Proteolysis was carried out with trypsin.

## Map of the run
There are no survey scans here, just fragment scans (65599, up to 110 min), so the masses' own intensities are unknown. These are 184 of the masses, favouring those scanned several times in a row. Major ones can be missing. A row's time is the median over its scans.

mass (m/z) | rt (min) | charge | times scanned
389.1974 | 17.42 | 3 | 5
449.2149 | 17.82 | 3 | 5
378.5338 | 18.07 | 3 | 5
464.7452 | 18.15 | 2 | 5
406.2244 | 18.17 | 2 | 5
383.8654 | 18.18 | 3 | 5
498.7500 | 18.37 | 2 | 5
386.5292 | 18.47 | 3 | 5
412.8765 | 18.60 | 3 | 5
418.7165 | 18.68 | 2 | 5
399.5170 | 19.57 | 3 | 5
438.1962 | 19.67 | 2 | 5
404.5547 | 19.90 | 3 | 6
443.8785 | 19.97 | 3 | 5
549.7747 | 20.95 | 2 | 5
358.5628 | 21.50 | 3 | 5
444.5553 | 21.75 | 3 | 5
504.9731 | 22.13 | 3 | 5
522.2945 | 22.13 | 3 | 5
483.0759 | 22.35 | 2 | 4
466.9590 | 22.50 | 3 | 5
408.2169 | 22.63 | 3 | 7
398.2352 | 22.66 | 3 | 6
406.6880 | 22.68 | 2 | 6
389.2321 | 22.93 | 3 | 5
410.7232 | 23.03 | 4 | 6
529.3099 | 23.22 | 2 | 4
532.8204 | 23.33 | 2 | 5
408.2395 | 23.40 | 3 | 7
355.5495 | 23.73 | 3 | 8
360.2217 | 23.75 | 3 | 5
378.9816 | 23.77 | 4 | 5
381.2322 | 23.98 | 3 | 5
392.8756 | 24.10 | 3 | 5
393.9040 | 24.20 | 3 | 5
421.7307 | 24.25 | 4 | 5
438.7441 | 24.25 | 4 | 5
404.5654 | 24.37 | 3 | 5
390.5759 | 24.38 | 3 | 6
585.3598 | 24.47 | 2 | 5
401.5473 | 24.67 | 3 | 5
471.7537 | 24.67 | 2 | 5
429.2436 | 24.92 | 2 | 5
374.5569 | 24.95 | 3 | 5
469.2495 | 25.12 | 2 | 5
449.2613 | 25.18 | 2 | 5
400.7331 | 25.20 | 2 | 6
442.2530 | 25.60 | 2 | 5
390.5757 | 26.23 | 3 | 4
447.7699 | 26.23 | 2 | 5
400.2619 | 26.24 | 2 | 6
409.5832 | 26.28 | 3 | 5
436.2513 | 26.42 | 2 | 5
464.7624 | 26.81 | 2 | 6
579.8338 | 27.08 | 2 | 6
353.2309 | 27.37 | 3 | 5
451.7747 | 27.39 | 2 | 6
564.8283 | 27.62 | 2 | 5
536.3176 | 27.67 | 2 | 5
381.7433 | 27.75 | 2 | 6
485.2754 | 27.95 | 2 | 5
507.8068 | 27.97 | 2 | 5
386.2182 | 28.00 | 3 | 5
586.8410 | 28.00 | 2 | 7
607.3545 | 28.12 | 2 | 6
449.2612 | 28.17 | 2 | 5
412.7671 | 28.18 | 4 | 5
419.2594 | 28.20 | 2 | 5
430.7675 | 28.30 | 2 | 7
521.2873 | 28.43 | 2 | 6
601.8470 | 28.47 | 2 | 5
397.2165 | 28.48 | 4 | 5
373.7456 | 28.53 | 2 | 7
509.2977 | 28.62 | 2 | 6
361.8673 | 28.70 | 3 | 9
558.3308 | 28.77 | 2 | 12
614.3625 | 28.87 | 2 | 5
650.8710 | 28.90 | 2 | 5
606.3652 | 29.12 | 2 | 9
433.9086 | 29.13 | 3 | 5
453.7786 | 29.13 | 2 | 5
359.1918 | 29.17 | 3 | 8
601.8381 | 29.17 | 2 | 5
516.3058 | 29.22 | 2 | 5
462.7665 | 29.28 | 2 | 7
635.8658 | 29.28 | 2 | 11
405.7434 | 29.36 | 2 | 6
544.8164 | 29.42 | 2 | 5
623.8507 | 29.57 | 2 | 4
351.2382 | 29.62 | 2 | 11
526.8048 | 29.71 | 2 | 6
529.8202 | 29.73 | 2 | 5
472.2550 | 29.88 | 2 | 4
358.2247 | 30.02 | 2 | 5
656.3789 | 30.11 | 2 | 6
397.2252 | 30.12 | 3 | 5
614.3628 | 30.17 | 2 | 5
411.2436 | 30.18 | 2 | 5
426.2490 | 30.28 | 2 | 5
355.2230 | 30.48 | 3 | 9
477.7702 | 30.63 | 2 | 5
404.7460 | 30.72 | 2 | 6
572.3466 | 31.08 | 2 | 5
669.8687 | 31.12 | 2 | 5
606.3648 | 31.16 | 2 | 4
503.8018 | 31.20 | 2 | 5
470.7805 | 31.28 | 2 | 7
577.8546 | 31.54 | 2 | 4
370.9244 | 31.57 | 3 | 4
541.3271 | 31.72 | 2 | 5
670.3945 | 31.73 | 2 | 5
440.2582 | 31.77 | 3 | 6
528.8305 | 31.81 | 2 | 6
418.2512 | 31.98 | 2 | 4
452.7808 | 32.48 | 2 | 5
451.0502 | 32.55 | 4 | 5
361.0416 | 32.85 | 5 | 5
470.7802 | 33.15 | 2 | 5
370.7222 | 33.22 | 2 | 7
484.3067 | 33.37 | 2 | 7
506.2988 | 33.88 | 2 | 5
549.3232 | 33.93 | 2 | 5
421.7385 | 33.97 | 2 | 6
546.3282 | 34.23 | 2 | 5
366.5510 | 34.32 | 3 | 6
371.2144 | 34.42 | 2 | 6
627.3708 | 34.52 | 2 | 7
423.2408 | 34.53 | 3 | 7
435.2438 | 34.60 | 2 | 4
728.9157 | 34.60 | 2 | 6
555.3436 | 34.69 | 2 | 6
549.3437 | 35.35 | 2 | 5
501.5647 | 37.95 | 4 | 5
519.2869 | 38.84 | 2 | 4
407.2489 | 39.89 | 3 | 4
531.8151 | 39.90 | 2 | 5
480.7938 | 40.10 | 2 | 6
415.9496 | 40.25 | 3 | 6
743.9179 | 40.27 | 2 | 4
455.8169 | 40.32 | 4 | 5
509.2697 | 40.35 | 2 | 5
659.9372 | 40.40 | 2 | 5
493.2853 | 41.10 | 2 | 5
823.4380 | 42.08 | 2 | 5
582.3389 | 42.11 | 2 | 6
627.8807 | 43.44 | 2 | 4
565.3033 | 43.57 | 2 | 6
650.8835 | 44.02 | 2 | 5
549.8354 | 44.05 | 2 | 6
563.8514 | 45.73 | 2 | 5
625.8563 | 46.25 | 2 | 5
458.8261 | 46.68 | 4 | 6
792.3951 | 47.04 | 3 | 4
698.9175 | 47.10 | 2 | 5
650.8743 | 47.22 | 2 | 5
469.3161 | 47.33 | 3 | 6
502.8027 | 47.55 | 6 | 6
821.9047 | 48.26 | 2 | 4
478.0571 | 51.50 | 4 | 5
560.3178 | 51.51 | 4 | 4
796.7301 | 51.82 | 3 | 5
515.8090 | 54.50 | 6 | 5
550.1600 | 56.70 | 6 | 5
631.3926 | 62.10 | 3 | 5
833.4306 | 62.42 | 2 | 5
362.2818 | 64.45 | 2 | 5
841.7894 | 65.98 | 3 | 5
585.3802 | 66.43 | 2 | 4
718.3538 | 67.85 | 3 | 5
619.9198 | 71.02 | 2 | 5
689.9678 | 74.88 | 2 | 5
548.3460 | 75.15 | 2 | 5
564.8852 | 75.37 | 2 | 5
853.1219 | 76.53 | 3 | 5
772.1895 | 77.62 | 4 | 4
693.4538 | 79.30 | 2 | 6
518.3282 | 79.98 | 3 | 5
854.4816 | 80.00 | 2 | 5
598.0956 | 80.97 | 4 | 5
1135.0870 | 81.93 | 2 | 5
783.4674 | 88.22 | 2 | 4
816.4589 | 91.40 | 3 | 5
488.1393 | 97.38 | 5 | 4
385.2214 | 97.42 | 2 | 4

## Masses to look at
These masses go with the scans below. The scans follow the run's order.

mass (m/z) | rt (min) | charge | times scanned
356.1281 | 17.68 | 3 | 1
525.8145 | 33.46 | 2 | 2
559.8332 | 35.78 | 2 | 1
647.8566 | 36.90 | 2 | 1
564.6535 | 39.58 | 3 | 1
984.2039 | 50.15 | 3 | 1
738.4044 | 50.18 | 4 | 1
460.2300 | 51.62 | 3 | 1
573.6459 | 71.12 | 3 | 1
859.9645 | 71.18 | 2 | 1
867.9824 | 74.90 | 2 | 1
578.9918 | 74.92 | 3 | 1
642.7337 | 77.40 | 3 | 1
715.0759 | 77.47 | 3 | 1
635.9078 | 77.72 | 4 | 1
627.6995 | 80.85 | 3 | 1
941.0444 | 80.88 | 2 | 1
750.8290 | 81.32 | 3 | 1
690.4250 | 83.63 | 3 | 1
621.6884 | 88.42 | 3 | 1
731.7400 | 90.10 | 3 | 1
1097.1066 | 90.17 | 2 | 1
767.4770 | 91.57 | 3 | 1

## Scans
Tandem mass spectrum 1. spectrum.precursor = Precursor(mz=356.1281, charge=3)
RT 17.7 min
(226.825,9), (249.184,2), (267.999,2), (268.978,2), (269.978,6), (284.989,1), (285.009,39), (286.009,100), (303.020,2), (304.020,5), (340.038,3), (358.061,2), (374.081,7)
Best candidate: unidentified

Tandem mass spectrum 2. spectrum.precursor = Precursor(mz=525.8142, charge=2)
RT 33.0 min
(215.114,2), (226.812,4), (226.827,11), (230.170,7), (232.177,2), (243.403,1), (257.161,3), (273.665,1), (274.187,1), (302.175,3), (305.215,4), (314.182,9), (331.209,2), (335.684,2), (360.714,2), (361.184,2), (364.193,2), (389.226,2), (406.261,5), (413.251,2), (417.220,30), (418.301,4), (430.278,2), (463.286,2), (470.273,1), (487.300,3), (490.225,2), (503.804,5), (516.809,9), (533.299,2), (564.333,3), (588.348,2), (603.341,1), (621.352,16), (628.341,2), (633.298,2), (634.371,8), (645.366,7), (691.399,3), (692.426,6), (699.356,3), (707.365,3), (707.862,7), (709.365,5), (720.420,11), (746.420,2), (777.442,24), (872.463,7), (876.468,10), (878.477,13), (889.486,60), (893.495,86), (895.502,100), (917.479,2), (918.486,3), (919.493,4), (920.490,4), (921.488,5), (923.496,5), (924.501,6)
Best candidate: (tmtpro)-TGTGVGVR
Assignment confidence: very strong, 99%
Fragment annotation: 777.442: b6, 621.352: b4, 720.420: b5, 516.809: prec-H2O++, 314.182: y3-NH3, 645.366: y7, 692.426: a5, 406.261: b1, 305.215: tag ion, 487.300: y5, 564.333: b3, 257.161: y2-NH3, 463.286: b2, 430.278: y4, 588.348: y6, 413.251: y4-NH3, 331.209: y3, 628.341: y7-NH3, 470.273: y5-NH3, 274.187: y2, 603.341: b4-H2O

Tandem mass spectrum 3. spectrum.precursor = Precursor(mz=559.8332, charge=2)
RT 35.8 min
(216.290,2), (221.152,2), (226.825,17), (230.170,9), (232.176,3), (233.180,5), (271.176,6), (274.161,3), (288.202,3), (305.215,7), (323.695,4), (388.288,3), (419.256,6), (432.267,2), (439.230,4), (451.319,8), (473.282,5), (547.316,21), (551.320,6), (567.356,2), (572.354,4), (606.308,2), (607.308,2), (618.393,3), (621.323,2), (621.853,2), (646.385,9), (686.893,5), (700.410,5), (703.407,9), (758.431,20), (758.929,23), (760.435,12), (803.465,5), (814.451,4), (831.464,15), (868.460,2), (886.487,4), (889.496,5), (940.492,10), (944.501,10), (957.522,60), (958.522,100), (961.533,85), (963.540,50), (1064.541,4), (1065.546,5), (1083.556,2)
Best candidate: (tmtpro)-NQVGQLR
Assignment confidence: very strong, 99%
Fragment annotation: 547.316: b2, 831.464: b5, 646.385: b3, 703.407: b4, 305.215: tag ion, 419.256: b1, 271.176: y2-NH3, 551.320: prec-NH3++, 700.410: y6, 803.465: a5, 473.282: y4, 572.354: y5, 288.202: y2, 618.393: a3

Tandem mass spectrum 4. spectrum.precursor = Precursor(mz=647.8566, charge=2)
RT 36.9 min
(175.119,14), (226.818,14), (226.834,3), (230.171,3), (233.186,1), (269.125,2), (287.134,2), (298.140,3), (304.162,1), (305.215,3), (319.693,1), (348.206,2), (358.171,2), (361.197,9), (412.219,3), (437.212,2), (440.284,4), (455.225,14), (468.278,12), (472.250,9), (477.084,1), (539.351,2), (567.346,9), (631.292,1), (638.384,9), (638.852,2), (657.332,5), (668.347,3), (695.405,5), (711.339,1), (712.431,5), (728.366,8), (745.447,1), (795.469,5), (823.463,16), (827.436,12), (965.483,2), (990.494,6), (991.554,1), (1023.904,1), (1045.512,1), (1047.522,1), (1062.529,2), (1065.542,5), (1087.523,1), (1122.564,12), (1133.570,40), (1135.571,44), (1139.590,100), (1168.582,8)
Best candidate: (tmtpro)-YVAGQPAER
Assignment confidence: very strong, 99%
Fragment annotation: 823.463: b5, 175.119: y1, 455.225: y4-NH3, 827.436: y8, 468.278: b1, 567.346: b2, 472.250: y4, 638.384: b3, 728.366: y7, 657.332: y6, 695.405: b4, 795.469: a5, 440.284: a1, 298.140: internal PAE, 305.215: tag ion, 287.134: y2-NH3, 638.852: prec-H2O++, 539.351: a2, 358.171: y3-NH3, 991.554: b7, 304.162: y2, 711.339: y7-NH3

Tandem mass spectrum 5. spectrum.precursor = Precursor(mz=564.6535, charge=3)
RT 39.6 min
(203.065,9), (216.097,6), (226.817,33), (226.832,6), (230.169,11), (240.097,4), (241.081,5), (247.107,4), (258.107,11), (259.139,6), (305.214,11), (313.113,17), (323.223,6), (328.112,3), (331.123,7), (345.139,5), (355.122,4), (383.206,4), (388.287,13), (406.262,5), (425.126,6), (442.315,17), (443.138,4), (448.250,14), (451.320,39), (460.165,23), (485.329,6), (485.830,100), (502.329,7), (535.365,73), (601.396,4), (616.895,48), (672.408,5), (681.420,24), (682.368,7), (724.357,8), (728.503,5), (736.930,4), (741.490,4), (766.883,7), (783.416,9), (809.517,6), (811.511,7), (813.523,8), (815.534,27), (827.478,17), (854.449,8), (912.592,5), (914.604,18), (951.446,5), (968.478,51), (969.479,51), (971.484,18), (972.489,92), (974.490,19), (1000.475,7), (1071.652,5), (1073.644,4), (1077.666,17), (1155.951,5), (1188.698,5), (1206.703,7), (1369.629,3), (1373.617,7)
Best candidate: DSQEYVSK(tmtpro)K(tmtpro)
Assignment confidence: very strong, 99%
Fragment annotation: 485.830: y3++, 535.365: y4++, 616.895: y5++, 451.320: y1, 681.420: y6++, 460.165: b4, 313.113: b3-H2O, 442.315: y2++, 305.214: tag ion, 203.065: b2, 331.123: b3, 345.139: internal SQE, 672.408: y6-H2O++, 443.138: b4-NH3, 736.930: y7-NH3++

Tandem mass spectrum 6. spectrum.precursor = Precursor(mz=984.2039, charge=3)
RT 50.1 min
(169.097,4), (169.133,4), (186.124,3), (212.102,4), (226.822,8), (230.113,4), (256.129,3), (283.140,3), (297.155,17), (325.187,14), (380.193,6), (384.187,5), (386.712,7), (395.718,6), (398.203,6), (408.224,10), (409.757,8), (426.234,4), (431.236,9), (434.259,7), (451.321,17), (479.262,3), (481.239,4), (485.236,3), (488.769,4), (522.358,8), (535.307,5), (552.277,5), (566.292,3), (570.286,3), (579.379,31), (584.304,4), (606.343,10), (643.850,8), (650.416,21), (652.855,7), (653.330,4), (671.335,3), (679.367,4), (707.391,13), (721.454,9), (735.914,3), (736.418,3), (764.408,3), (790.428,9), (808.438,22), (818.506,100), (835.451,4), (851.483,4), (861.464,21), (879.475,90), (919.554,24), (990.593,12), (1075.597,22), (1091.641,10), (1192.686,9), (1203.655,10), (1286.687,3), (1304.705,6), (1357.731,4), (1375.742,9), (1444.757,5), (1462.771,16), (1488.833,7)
Best candidate: (tmtpro)-ETATTAPVQTASPAQTTATPAAGAK(tmtpro)
Assignment confidence: very strong, 99%
Fragment annotation: 818.506: y6, 879.475: b6, 579.379: y3, 919.554: y7, 1075.597: b8, 808.438: b5, 861.464: b6-H2O, 650.416: y4, 451.321: y1, 297.155: internal PAQ, 1462.771: b12, 325.187: internal PVQ, 707.391: b4, 990.593: y8, 1203.655: b9, 1091.641: y9, 606.343: b3, 721.454: y5, 1375.742: b11, 790.428: b5-H2O, 1192.686: y10, 522.358: y2, 409.757: y6++, 1488.833: y13, 434.259: b1, 1304.705: b10, 398.203: internal PAQT, 384.187: internal SPAQ, 535.307: b2, 1444.757: b12-H2O, 851.483: a6, 169.097: internal AP, 212.102: internal QT-H2O, 1357.731: b11-H2O, 426.234: internal PVQT, 584.304: internal PVQTAS, 230.113: internal QT, 256.129: internal ASP, 570.286: internal PAQTTA, 736.418: y13-H2O++ iso1, 735.914: y13-H2O++, 1286.687: b10-H2O

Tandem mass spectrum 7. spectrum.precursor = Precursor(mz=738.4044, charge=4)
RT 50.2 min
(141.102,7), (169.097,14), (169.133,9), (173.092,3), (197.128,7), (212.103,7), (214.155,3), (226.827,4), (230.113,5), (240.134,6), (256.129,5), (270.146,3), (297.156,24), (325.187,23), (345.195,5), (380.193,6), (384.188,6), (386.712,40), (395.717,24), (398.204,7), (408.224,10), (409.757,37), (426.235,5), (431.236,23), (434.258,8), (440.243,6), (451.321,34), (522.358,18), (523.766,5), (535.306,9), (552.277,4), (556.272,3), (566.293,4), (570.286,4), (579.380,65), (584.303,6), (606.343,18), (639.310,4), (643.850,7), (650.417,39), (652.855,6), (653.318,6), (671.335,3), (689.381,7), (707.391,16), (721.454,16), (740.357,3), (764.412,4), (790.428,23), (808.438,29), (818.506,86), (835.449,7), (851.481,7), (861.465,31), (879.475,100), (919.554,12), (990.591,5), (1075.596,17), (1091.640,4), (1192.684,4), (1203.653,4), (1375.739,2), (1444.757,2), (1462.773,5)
The same neutral mass as scan 6, at another charge and at about the same time. Shared peaks include that scan's y4, y5, y6, y6++, y7, y8, y9 and y10.
Best candidate: (tmtpro)-ETATTAPVQTASPAQTTATPAAGAK(tmtpro)
Assignment confidence: very strong, 99%
Fragment annotation: 879.475: b6, 818.506: y6, 579.380: y3, 650.417: y4, 409.757: y6++, 451.321: y1, 861.465: b6-H2O, 808.438: b5, 297.156: internal PAQ, 790.428: b5-H2O, 325.187: internal PVQ, 606.343: b3, 522.358: y2, 1075.596: b8, 707.391: b4, 721.454: y5, 169.097: internal AP, 919.554: y7, 169.133: internal PV-CO, 535.306: b2, 434.258: b1, 141.102: internal AP-CO, 197.128: internal PV, 398.204: internal PAQT, 689.381: b4-H2O, 212.103: internal QT-H2O, 851.481: a6, 584.303: internal PVQTAS, 240.134: internal PAA, 384.188: internal SPAQ, 990.591: y8, 426.235: internal PVQT, 1462.773: b12, 230.113: internal QT, 256.129: internal ASP, 570.286: internal PAQTTA, 1091.640: y9, 1203.653: b9, 1192.684: y10, 173.092: internal TA, 270.146: internal TAP, 1444.757: b12-H2O, 1375.739: b11

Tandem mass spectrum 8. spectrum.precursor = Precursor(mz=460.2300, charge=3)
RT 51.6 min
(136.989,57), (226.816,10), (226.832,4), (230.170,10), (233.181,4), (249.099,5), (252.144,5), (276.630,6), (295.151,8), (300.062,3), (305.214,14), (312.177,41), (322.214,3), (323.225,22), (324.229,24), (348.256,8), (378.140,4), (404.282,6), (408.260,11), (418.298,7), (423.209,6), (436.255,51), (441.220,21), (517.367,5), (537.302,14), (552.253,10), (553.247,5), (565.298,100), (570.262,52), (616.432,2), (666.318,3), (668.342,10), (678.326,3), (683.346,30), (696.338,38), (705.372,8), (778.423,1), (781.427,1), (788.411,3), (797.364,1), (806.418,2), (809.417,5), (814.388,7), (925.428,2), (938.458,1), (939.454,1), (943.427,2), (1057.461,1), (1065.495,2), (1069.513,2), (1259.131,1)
Best candidate: (tmtpro)-MEMLEEHR
Assignment confidence: very strong, 99%
Fragment annotation: 565.298: b2, 570.262: y4, 436.255: b1, 312.177: y2, 696.338: b3, 683.346: y5, 441.220: y3, 537.302: a2, 305.214: tag ion, 408.260: a1, 552.253: y4-H2O, 668.342: a3, 295.151: y2-NH3, 814.388: y6, 276.630: y4-H2O++, 423.209: y3-H2O, 809.417: b4, 678.326: b3-H2O, 666.318: y5-NH3, 943.427: y7, 781.427: a4, 797.364: y6-NH3, 938.458: b5

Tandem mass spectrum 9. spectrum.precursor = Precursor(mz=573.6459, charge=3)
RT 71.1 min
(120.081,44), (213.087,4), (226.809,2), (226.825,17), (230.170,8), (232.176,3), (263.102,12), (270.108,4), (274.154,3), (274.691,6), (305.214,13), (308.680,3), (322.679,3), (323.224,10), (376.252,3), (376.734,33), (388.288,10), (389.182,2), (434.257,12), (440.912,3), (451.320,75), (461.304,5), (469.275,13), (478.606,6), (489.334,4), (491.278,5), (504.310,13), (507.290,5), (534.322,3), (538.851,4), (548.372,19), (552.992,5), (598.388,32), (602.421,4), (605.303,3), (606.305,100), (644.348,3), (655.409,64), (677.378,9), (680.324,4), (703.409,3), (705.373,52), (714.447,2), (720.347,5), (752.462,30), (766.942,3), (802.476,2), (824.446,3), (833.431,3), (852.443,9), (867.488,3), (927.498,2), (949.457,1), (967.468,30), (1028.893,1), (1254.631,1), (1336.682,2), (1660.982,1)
Best candidate: (tmtpro)-EGDVFDPGFK(tmtpro)
Assignment confidence: very strong, 99%
Fragment annotation: 606.305: b3, 451.320: y1, 655.409: y3, 705.373: b4, 120.081: Imm-F, 376.734: y4++, 598.388: y2, 752.462: y4, 967.468: b6, 305.214: tag ion, 434.257: b1, 263.102: internal FD, 677.378: a4, 852.443: b5, 491.278: b2, 213.087: internal DP, 270.108: internal DPG, 824.446: a5, 867.488: y5, 949.457: b6-H2O

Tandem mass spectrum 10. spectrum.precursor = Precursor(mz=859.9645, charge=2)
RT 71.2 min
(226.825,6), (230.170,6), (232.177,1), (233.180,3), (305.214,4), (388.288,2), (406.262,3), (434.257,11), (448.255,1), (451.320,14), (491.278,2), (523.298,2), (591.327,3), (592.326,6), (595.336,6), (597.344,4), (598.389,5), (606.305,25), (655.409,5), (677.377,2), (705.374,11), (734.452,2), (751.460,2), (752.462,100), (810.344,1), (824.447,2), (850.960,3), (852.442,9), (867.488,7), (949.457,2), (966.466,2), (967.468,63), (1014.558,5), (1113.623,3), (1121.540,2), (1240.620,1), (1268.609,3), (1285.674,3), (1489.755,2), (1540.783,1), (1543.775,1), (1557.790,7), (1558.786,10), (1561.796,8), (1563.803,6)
The same neutral mass as scan 9, at another charge and at about the same time. Recurring here: scan 9's b4, b5, b6, y1, y2, y3, y4 and y5.
Best candidate: (tmtpro)-EGDVFDPGFK(tmtpro)
Assignment confidence: very strong, 99%
Fragment annotation: 752.462: y4, 967.468: b6, 606.305: b3, 451.320: y1, 705.374: b4, 434.257: b1, 852.442: b5, 867.488: y5, 655.409: y3, 1014.558: y6, 598.389: y2, 305.214: tag ion, 1113.623: y7, 1285.674: y9, 1268.609: b9, 406.262: a1, 850.960: prec-H2O++, 491.278: b2, 824.447: a5, 734.452: y4-H2O, 1121.540: b8, 677.377: a4, 949.457: b6-H2O, 1240.620: a9

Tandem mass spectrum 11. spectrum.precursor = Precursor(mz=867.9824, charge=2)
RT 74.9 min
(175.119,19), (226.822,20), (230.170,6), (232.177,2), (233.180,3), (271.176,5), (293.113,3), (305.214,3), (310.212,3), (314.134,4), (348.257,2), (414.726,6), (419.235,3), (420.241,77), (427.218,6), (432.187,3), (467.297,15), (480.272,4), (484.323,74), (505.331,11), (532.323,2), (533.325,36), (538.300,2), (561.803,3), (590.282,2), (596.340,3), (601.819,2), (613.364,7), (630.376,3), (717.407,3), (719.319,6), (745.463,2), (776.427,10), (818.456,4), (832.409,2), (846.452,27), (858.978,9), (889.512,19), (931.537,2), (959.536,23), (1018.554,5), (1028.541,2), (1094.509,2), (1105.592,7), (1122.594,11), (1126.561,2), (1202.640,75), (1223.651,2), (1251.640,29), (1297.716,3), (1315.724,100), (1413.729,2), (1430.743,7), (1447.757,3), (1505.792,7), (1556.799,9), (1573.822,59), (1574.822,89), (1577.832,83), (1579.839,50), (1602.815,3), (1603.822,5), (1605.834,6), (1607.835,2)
Best candidate: (tmtpro)-DLPSEIYEPVIR
Assignment confidence: very strong, 99%
Fragment annotation: 1315.724: y11, 420.241: b1, 1202.640: y10, 484.323: y4, 533.325: b2, 1251.640: b8, 846.452: b5, 959.536: b6, 889.512: y7, 175.119: y1, 467.297: y4-NH3, 1122.594: b7, 505.331: a2, 776.427: y6, 858.978: prec-H2O++, 1105.592: y9, 613.364: y5, 719.319: internal PSEIYE, 427.218: internal LPSE, 271.176: y2-NH3, 1018.554: y8, 314.134: internal PSE, 818.456: a5, 305.214: tag ion, 630.376: b3, 1447.757: b10, 310.212: internal PVI, 293.113: internal YE, 717.407: b4, 1297.716: y11-H2O, 596.340: y5-NH3, 1223.651: a8, 590.282: internal PSEIY, 931.537: a6, 601.819: y10++

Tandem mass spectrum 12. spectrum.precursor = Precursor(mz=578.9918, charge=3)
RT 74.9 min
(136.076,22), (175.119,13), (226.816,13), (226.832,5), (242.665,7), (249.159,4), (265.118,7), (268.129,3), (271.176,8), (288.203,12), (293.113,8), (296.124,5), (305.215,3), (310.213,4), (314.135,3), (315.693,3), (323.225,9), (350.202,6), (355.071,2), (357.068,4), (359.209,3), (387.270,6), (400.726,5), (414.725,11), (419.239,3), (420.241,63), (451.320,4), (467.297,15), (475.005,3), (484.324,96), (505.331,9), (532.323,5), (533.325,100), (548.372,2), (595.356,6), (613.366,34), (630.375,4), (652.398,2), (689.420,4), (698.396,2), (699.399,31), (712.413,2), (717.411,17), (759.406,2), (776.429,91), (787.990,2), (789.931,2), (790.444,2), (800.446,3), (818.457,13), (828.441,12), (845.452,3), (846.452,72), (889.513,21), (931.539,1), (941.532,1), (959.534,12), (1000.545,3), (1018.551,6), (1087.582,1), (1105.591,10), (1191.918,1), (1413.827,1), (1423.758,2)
The same neutral mass as scan 11, in a different charge state and at about the same time. Shared peaks include that scan's b6, y1, y4, y5, y6, y7, y8 and y9.
Best candidate: (tmtpro)-DLPSEIYEPVIR
Assignment confidence: very strong, 99%
Fragment annotation: 533.325: b2, 484.324: y4, 776.429: y6, 846.452: b5, 420.241: b1, 613.366: y5, 699.399: b4-H2O, 136.076: Imm-Y, 889.513: y7, 717.411: b4, 467.297: y4-NH3, 818.457: a5, 175.119: y1, 288.203: y2, 959.534: b6, 828.441: b5-H2O, 1105.591: y9, 505.331: a2, 271.176: y2-NH3, 293.113: internal YE, 242.665: y4++, 265.118: internal YE-CO, 595.356: y5-H2O, 387.270: y3, 1018.551: y8, 296.124: internal PSE-H2O, 310.213: internal PVI, 630.375: b3, 305.215: tag ion, 1000.545: y8-H2O, 314.135: internal PSE, 759.406: y6-NH3, 941.532: b6-H2O, 931.539: a6, 1087.582: y9-H2O

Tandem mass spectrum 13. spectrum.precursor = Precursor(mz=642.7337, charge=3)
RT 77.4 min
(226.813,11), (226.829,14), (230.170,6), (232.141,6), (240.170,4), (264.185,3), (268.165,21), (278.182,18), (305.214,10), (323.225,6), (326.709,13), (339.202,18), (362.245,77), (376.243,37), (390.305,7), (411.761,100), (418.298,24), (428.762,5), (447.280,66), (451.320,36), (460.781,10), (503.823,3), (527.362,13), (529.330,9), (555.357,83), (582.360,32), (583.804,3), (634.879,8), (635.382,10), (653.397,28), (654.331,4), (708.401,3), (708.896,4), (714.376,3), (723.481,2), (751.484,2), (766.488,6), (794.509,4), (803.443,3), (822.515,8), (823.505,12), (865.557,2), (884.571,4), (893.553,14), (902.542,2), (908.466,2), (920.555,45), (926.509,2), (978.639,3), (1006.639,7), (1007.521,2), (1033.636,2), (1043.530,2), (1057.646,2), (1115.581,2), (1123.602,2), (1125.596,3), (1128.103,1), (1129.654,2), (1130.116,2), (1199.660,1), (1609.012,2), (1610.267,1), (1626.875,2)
Best candidate: (tmtpro)-LHPVAALPGLAMK(tmtpro)
Assignment confidence: very strong, 99%
Fragment annotation: 411.761: b5++, 555.357: b2, 447.280: b6++, 920.555: y6, 376.243: b4++, 451.320: y1, 582.360: y2, 653.397: y3, 418.298: b1, 268.165: internal PVA, 339.202: internal PVAA, 278.182: b2++, 893.553: b6, 326.709: b3++, 527.362: a2, 823.505: y5, 460.781: y6++, 305.214: tag ion, 822.515: b5, 1006.639: b7, 390.305: a1, 766.488: y4, 503.823: b7++, 978.639: a7, 865.557: a6, 751.484: b4, 723.481: a4, 1033.636: y7

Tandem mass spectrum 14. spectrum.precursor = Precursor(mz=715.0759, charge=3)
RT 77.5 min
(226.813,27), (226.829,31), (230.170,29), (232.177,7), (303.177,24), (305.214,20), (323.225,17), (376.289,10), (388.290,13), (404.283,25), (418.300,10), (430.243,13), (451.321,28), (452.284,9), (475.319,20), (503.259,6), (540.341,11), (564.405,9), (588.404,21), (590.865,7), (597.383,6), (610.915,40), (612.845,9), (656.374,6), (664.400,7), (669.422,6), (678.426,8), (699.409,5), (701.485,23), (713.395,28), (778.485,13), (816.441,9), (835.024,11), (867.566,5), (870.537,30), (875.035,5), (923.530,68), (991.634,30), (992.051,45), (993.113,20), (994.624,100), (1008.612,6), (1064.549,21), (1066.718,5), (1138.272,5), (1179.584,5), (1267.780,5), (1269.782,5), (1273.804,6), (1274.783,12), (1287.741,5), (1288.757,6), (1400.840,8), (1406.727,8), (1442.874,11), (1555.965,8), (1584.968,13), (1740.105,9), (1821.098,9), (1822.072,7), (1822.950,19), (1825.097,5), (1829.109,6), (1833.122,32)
Best candidate: (tmtpro)-K(tmtpro)NLDTFSWLPASR
Assignment confidence: strong, 85%
Fragment annotation: 1064.549: y9, 305.214: tag ion, 430.243: y4, 540.341: b4++, 816.441: y7, 664.400: b6++, 590.865: b5++, 1179.584: y10, 699.409: b7-NH3++
Probable second peptide in the scan: (tmtpro)-VAILSK(tmtpro)PLPLAEQR, charge 3, m/z 715.12; its peaks: 303.177: y2, 475.319: b2, 503.259: y4, 588.404: b3, 713.395: y6, 923.530: y8, 1442.874: y10, 1555.965: y11

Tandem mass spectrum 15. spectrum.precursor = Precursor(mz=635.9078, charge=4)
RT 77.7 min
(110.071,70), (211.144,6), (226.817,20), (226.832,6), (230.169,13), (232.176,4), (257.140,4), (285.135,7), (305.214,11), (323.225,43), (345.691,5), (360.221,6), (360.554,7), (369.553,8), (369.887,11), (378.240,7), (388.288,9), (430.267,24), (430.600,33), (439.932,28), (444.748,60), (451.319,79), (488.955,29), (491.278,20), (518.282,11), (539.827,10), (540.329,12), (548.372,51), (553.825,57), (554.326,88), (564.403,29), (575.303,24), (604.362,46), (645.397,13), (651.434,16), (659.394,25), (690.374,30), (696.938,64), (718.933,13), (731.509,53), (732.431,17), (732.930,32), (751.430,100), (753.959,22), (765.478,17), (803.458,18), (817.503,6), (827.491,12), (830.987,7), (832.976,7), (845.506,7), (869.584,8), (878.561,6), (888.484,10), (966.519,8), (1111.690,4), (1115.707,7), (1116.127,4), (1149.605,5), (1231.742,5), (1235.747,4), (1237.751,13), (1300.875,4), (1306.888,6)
Best candidate: (tmtpro)-GAEQIYIPVLIK(tmtpro)K(tmtpro)R
Assignment confidence: weak, 60%
Fragment annotation: 731.509: y7++, 690.374: b4, 803.458: b5, 305.214: tag ion, 966.519: b6, 869.584: y9++

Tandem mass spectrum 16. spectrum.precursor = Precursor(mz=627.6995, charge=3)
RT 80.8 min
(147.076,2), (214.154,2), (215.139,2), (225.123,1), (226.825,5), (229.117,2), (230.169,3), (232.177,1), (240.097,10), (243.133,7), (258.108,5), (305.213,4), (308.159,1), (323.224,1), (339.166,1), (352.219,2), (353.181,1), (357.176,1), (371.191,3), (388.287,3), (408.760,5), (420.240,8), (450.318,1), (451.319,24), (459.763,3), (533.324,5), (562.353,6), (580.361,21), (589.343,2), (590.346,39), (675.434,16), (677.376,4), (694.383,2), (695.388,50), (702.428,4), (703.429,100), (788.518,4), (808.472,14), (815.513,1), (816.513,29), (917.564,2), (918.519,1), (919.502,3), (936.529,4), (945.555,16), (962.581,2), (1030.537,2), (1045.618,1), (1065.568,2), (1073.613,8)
Best candidate: (tmtpro)-DLGLIEQIDEK(tmtpro)
Assignment confidence: very strong, 99%
Fragment annotation: 703.429: b4, 695.388: y3, 590.346: b3, 816.513: b5, 451.319: y1, 580.361: y2, 945.555: b6, 675.434: a4, 808.472: y4, 240.097: internal EQ-H2O, 420.240: b1, 1073.613: b7, 243.133: internal IE, 562.353: a3, 258.108: internal EQ, 533.324: b2, 677.376: y3-H2O, 305.213: tag ion, 936.529: y5, 788.518: a5, 371.191: internal IEQ, 459.763: y5-H2O++, 919.502: y5-NH3, 1065.568: y6, 917.564: a6, 229.117: internal ID, 215.139: internal IE-CO, 353.181: internal IEQ-H2O, 918.519: y5-H2O, 225.123: internal IE-H2O, 357.176: internal QID, 1045.618: a7

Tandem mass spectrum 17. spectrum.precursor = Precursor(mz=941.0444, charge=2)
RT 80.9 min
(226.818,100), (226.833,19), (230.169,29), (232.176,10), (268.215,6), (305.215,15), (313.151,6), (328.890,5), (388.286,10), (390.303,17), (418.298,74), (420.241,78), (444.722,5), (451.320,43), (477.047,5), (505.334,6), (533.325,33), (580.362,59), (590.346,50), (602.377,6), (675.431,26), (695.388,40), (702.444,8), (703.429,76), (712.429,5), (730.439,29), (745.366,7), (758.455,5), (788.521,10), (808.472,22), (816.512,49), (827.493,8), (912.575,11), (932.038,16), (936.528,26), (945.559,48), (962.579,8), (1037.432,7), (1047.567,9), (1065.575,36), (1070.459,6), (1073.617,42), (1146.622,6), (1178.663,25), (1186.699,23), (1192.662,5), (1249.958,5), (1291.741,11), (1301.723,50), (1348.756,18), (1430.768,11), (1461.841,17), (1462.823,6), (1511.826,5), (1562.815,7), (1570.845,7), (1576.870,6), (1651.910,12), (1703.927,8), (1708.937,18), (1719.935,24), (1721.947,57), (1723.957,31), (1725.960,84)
The same neutral mass as scan 16, at another charge and at about the same time. Shared peaks include scan 16's b6, b7, y1, y2, y3, y4, y5 and y6.
Best candidate: (tmtpro)-DLGLIEQIDEK(tmtpro)
Assignment confidence: very strong, 99%
Fragment annotation: 420.241: b1, 703.429: b4, 580.362: y2, 1301.723: b9, 590.346: b3, 816.512: b5, 945.559: b6, 451.320: y1, 1073.617: b7, 695.388: y3, 1065.575: y6, 533.325: b2, 675.431: a4, 936.528: y5, 1178.663: y7, 1186.699: b8, 808.472: y4, 1348.756: y9, 1461.841: y10, 932.038: prec-H2O++, 305.215: tag ion, 1430.768: b10, 1291.741: y8, 788.521: a5, 1047.567: y6-H2O, 505.334: a2

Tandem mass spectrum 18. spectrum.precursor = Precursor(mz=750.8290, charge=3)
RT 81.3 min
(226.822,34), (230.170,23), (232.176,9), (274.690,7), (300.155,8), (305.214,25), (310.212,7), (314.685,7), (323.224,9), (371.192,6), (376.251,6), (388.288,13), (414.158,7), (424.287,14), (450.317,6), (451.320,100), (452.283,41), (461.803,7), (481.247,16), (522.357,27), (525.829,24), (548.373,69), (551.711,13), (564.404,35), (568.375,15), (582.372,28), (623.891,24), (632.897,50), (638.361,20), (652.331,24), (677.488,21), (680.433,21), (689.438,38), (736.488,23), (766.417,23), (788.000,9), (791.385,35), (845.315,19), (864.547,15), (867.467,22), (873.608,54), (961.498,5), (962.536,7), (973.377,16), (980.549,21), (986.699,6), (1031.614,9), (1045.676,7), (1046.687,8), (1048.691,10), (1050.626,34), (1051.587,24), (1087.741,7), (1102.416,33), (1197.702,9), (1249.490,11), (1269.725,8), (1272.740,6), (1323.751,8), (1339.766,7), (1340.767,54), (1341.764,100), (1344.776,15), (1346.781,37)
Best candidate: (tmtpro)-AK(tmtpro)NQITLPVILK(tmtpro)
Assignment confidence: very strong, 99%
Fragment annotation: 451.320: y1, 873.608: y5, 632.897: b6++, 689.438: b7++, 564.404: y2, 582.372: b5++, 305.214: tag ion, 525.829: b4++, 623.891: b6-H2O++, 680.433: b7-H2O++, 677.488: y3, 461.803: b3++, 310.212: internal LPV, 1087.741: y7, 986.699: y6, 376.251: b1
Probable second peptide in the scan: (tmtpro)-FWQTLAK(tmtpro), charge 2, m/z 751.46; its peaks: 522.357: y2, 638.361: b2, 736.488: y4, 766.417: b3, 864.547: y5, 867.467: b4, 980.549: b5, 1050.626: y6, 1051.587: b6

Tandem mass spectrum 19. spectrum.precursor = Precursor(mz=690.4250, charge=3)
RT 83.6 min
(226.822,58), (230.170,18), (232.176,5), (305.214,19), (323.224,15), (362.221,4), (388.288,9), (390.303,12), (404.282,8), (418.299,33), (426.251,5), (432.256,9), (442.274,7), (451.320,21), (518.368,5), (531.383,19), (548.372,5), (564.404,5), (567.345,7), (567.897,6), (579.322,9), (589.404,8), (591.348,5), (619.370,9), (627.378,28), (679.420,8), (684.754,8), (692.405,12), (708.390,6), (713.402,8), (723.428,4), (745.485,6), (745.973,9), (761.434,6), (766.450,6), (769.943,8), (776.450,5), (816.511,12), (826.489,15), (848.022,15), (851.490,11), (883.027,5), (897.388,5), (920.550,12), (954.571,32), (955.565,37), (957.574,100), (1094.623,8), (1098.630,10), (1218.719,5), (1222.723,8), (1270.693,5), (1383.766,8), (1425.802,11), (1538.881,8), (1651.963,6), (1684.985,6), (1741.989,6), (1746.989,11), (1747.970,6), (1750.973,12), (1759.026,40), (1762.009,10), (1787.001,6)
Best candidate: (tmtpro)-LIIGDK(tmtpro)EIFGISR
Assignment confidence: very strong, 99%
Fragment annotation: 418.299: b1, 627.378: y8++, 531.383: b2, 305.214: tag ion, 848.022: b10++, 826.489: y12++, 692.405: y6, 816.511: b5, 390.303: a1, 1425.802: y10, 579.322: y5, 745.973: b8++, 432.256: y4, 1538.881: y11, 713.402: y10++, 769.943: y11++, 684.754: prec-NH3+++, 761.434: y11-NH3++, 1651.963: y12

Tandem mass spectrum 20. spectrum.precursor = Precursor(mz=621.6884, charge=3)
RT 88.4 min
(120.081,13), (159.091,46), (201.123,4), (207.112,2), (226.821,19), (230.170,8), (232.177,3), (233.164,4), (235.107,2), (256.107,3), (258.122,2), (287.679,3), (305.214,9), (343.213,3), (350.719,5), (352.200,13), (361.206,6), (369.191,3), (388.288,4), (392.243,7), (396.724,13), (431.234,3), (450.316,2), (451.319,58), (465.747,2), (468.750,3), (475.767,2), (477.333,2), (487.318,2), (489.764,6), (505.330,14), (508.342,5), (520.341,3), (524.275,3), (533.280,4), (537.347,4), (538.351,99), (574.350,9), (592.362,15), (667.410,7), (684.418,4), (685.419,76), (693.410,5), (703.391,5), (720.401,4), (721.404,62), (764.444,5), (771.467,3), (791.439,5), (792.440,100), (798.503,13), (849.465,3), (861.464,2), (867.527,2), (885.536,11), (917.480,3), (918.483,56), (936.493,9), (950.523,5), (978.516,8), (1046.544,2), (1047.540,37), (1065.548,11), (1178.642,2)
Best candidate: (tmtpro)-SLSEAWSLFSK(tmtpro)
Assignment confidence: very strong, 99%
Fragment annotation: 792.440: b5, 538.351: y2, 685.419: y3, 721.404: b4, 451.319: y1, 159.091: Imm-W, 1047.540: b7-H2O, 592.362: b3, 505.330: b2, 120.081: Imm-F, 798.503: y4, 1065.548: b7, 885.536: y5, 574.350: b3-H2O, 305.214: tag ion, 978.516: b6, 392.243: b1, 667.410: y3-H2O, 764.444: a5, 950.523: a6, 693.410: a4, 703.391: b4-H2O, 201.123: internal LS, 520.341: y2-H2O, 343.213: y3++, 207.112: internal FS-CO, 867.527: y5-H2O, 258.122: internal AW, 487.318: b2-H2O, 235.107: internal FS, 477.333: a2, 1178.642: b8

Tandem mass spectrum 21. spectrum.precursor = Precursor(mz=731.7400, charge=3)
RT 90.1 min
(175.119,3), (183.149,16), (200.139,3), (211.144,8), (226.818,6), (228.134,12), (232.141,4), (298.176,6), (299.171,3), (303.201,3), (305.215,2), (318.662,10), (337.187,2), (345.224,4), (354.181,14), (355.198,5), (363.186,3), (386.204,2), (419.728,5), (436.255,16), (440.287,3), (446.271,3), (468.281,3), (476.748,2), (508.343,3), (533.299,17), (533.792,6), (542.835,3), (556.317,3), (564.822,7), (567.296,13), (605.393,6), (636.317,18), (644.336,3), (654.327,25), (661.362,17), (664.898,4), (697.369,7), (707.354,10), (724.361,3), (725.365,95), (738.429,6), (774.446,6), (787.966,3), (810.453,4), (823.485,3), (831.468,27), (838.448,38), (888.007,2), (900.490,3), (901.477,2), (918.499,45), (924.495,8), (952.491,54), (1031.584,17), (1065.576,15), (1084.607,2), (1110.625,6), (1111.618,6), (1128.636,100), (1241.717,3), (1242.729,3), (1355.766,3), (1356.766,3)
Best candidate: (tmtpro)-MMSALNLPLSGIQSTLGR
Assignment confidence: very strong, 99%
Fragment annotation: 1128.636: y11, 725.365: b4, 952.491: b6, 918.499: y9, 838.448: b5, 831.468: y8, 654.327: b3, 636.317: b3-H2O, 533.299: y5, 1031.584: y10, 661.362: y6, 436.255: b1, 183.149: internal LP-CO, 1065.576: b7, 567.296: b2, 228.134: internal LN, 707.354: b4-H2O, 211.144: internal LP, 924.495: a6, 564.822: y11++, 697.369: a4, 774.446: y7, 1111.618: y11-NH3, 1110.625: y11-H2O, 298.176: internal PLS, 355.198: internal PLSG, 345.224: y3, 232.141: y2, 810.453: a5, 200.139: internal LN-CO, 446.271: y4, 644.336: y6-NH3, 468.281: internal PLSGI, 1242.729: y12 iso1, 1241.717: y12, 1356.766: y13 iso1, 175.119: y1, 299.171: internal ALN, 1355.766: y13, 900.490: y9-H2O, 901.477: y9-NH3, 386.204: internal SALN, 305.215: tag ion

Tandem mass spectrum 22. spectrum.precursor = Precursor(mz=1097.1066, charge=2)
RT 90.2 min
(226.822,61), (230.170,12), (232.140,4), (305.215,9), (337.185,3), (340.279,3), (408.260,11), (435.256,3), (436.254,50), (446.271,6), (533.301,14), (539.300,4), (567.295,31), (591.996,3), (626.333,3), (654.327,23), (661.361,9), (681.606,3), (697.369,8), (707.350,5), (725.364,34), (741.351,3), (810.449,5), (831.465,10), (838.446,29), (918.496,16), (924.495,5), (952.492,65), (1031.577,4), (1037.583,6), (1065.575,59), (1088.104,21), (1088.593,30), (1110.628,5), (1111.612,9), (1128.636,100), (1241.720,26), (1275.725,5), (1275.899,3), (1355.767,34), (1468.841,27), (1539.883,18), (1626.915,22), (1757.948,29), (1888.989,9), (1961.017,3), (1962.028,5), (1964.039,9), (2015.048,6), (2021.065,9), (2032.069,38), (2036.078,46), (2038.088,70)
Same neutral mass as scan 21, in a different charge state and at about the same time. Recurring here: scan 21's y5, y6, y8, y9, y10, y11, y12 and y13.
Best candidate: (tmtpro)-MMSALNLPLSGIQSTLGR
Assignment confidence: very strong, 99%
Fragment annotation: 1128.636: y11, 952.492: b6, 1065.575: b7, 436.254: b1, 1355.767: y13, 725.364: b4, 567.295: b2, 1088.593: prec-NH3++, 1757.948: y17, 838.446: b5, 1468.841: y14, 1241.720: y12, 654.327: b3, 1626.915: y16, 1088.104: prec-H2O++, 1539.883: y15, 918.496: y9, 533.301: y5, 408.260: a1, 831.465: y8, 305.215: tag ion, 1111.612: y11-NH3, 661.361: y6, 697.369: a4, 1037.583: a7, 446.271: y4, 1110.628: y11-H2O, 707.350: b4-H2O, 924.495: a6, 810.449: a5, 1031.577: y10, 539.300: a2, 232.140: y2, 626.333: a3

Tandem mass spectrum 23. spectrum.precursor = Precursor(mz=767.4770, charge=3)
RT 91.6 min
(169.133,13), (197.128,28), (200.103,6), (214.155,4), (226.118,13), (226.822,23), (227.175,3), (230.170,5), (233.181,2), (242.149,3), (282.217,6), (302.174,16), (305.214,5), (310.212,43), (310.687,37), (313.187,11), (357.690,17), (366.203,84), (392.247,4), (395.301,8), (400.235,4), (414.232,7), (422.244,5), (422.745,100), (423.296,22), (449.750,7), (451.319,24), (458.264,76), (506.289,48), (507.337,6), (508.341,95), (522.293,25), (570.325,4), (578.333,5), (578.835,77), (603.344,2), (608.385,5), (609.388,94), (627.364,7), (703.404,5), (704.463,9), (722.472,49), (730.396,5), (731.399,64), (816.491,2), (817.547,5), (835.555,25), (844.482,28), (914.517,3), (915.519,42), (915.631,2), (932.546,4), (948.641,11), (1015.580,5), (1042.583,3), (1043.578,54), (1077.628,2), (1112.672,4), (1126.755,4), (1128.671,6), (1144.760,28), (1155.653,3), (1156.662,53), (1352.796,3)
Best candidate: (tmtpro)-SNPQLAQLPVILLTGK(tmtpro)
Assignment confidence: very strong, 99%
Fragment annotation: 508.341: y2, 609.388: y3, 731.399: b4, 1043.578: b7, 1156.662: b8, 722.472: y4, 506.289: b2, 310.212: internal LPV, 915.519: b6, 844.482: b5, 1144.760: y8, 197.128: internal PV, 835.555: y5, 451.319: y1, 423.296: internal LPVI, 226.118: internal PQ, 169.133: internal PV-CO, 948.641: y6, 313.187: internal QLA, 704.463: y4-H2O, 200.103: internal AQ, 1128.671: a8, 703.404: a4, 1015.580: a7, 305.214: tag ion, 817.547: y5-H2O, 392.247: b1, 1126.755: y8-H2O, 214.155: internal QL-CO, 242.149: internal QL, 227.175: internal IL, 603.344: b3, 816.491: a5

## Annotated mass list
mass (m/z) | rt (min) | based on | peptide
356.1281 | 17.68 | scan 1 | unknown
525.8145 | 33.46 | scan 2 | (tmtpro)-TGTGVGVR
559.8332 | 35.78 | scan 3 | (tmtpro)-NQVGQLR
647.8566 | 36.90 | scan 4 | (tmtpro)-YVAGQPAER
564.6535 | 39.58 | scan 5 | DSQEYVSK(tmtpro)K(tmtpro)
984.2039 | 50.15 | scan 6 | (tmtpro)-ETATTAPVQTASPAQTTATPAAGAK(tmtpro)
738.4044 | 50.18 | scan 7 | (tmtpro)-ETATTAPVQTASPAQTTATPAAGAK(tmtpro)
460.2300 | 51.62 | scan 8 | (tmtpro)-MEMLEEHR
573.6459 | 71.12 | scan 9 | (tmtpro)-EGDVFDPGFK(tmtpro)
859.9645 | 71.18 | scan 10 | (tmtpro)-EGDVFDPGFK(tmtpro)
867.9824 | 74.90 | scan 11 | (tmtpro)-DLPSEIYEPVIR
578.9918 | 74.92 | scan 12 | (tmtpro)-DLPSEIYEPVIR
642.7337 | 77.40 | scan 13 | (tmtpro)-LHPVAALPGLAMK(tmtpro)
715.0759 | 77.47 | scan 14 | (tmtpro)-K(tmtpro)NLDTFSWLPASR
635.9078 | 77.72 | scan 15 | (tmtpro)-GAEQIYIPVLIK(tmtpro)K(tmtpro)R (uncertain)
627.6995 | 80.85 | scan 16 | (tmtpro)-DLGLIEQIDEK(tmtpro)
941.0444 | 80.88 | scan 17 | (tmtpro)-DLGLIEQIDEK(tmtpro)
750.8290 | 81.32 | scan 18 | (tmtpro)-AK(tmtpro)NQITLPVILK(tmtpro)
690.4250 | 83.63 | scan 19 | (tmtpro)-LIIGDK(tmtpro)EIFGISR
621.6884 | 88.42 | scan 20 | (tmtpro)-SLSEAWSLFSK(tmtpro)
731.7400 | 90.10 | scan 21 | (tmtpro)-MMSALNLPLSGIQSTLGR
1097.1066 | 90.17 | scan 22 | (tmtpro)-MMSALNLPLSGIQSTLGR
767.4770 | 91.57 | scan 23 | (tmtpro)-SNPQLAQLPVILLTGK(tmtpro)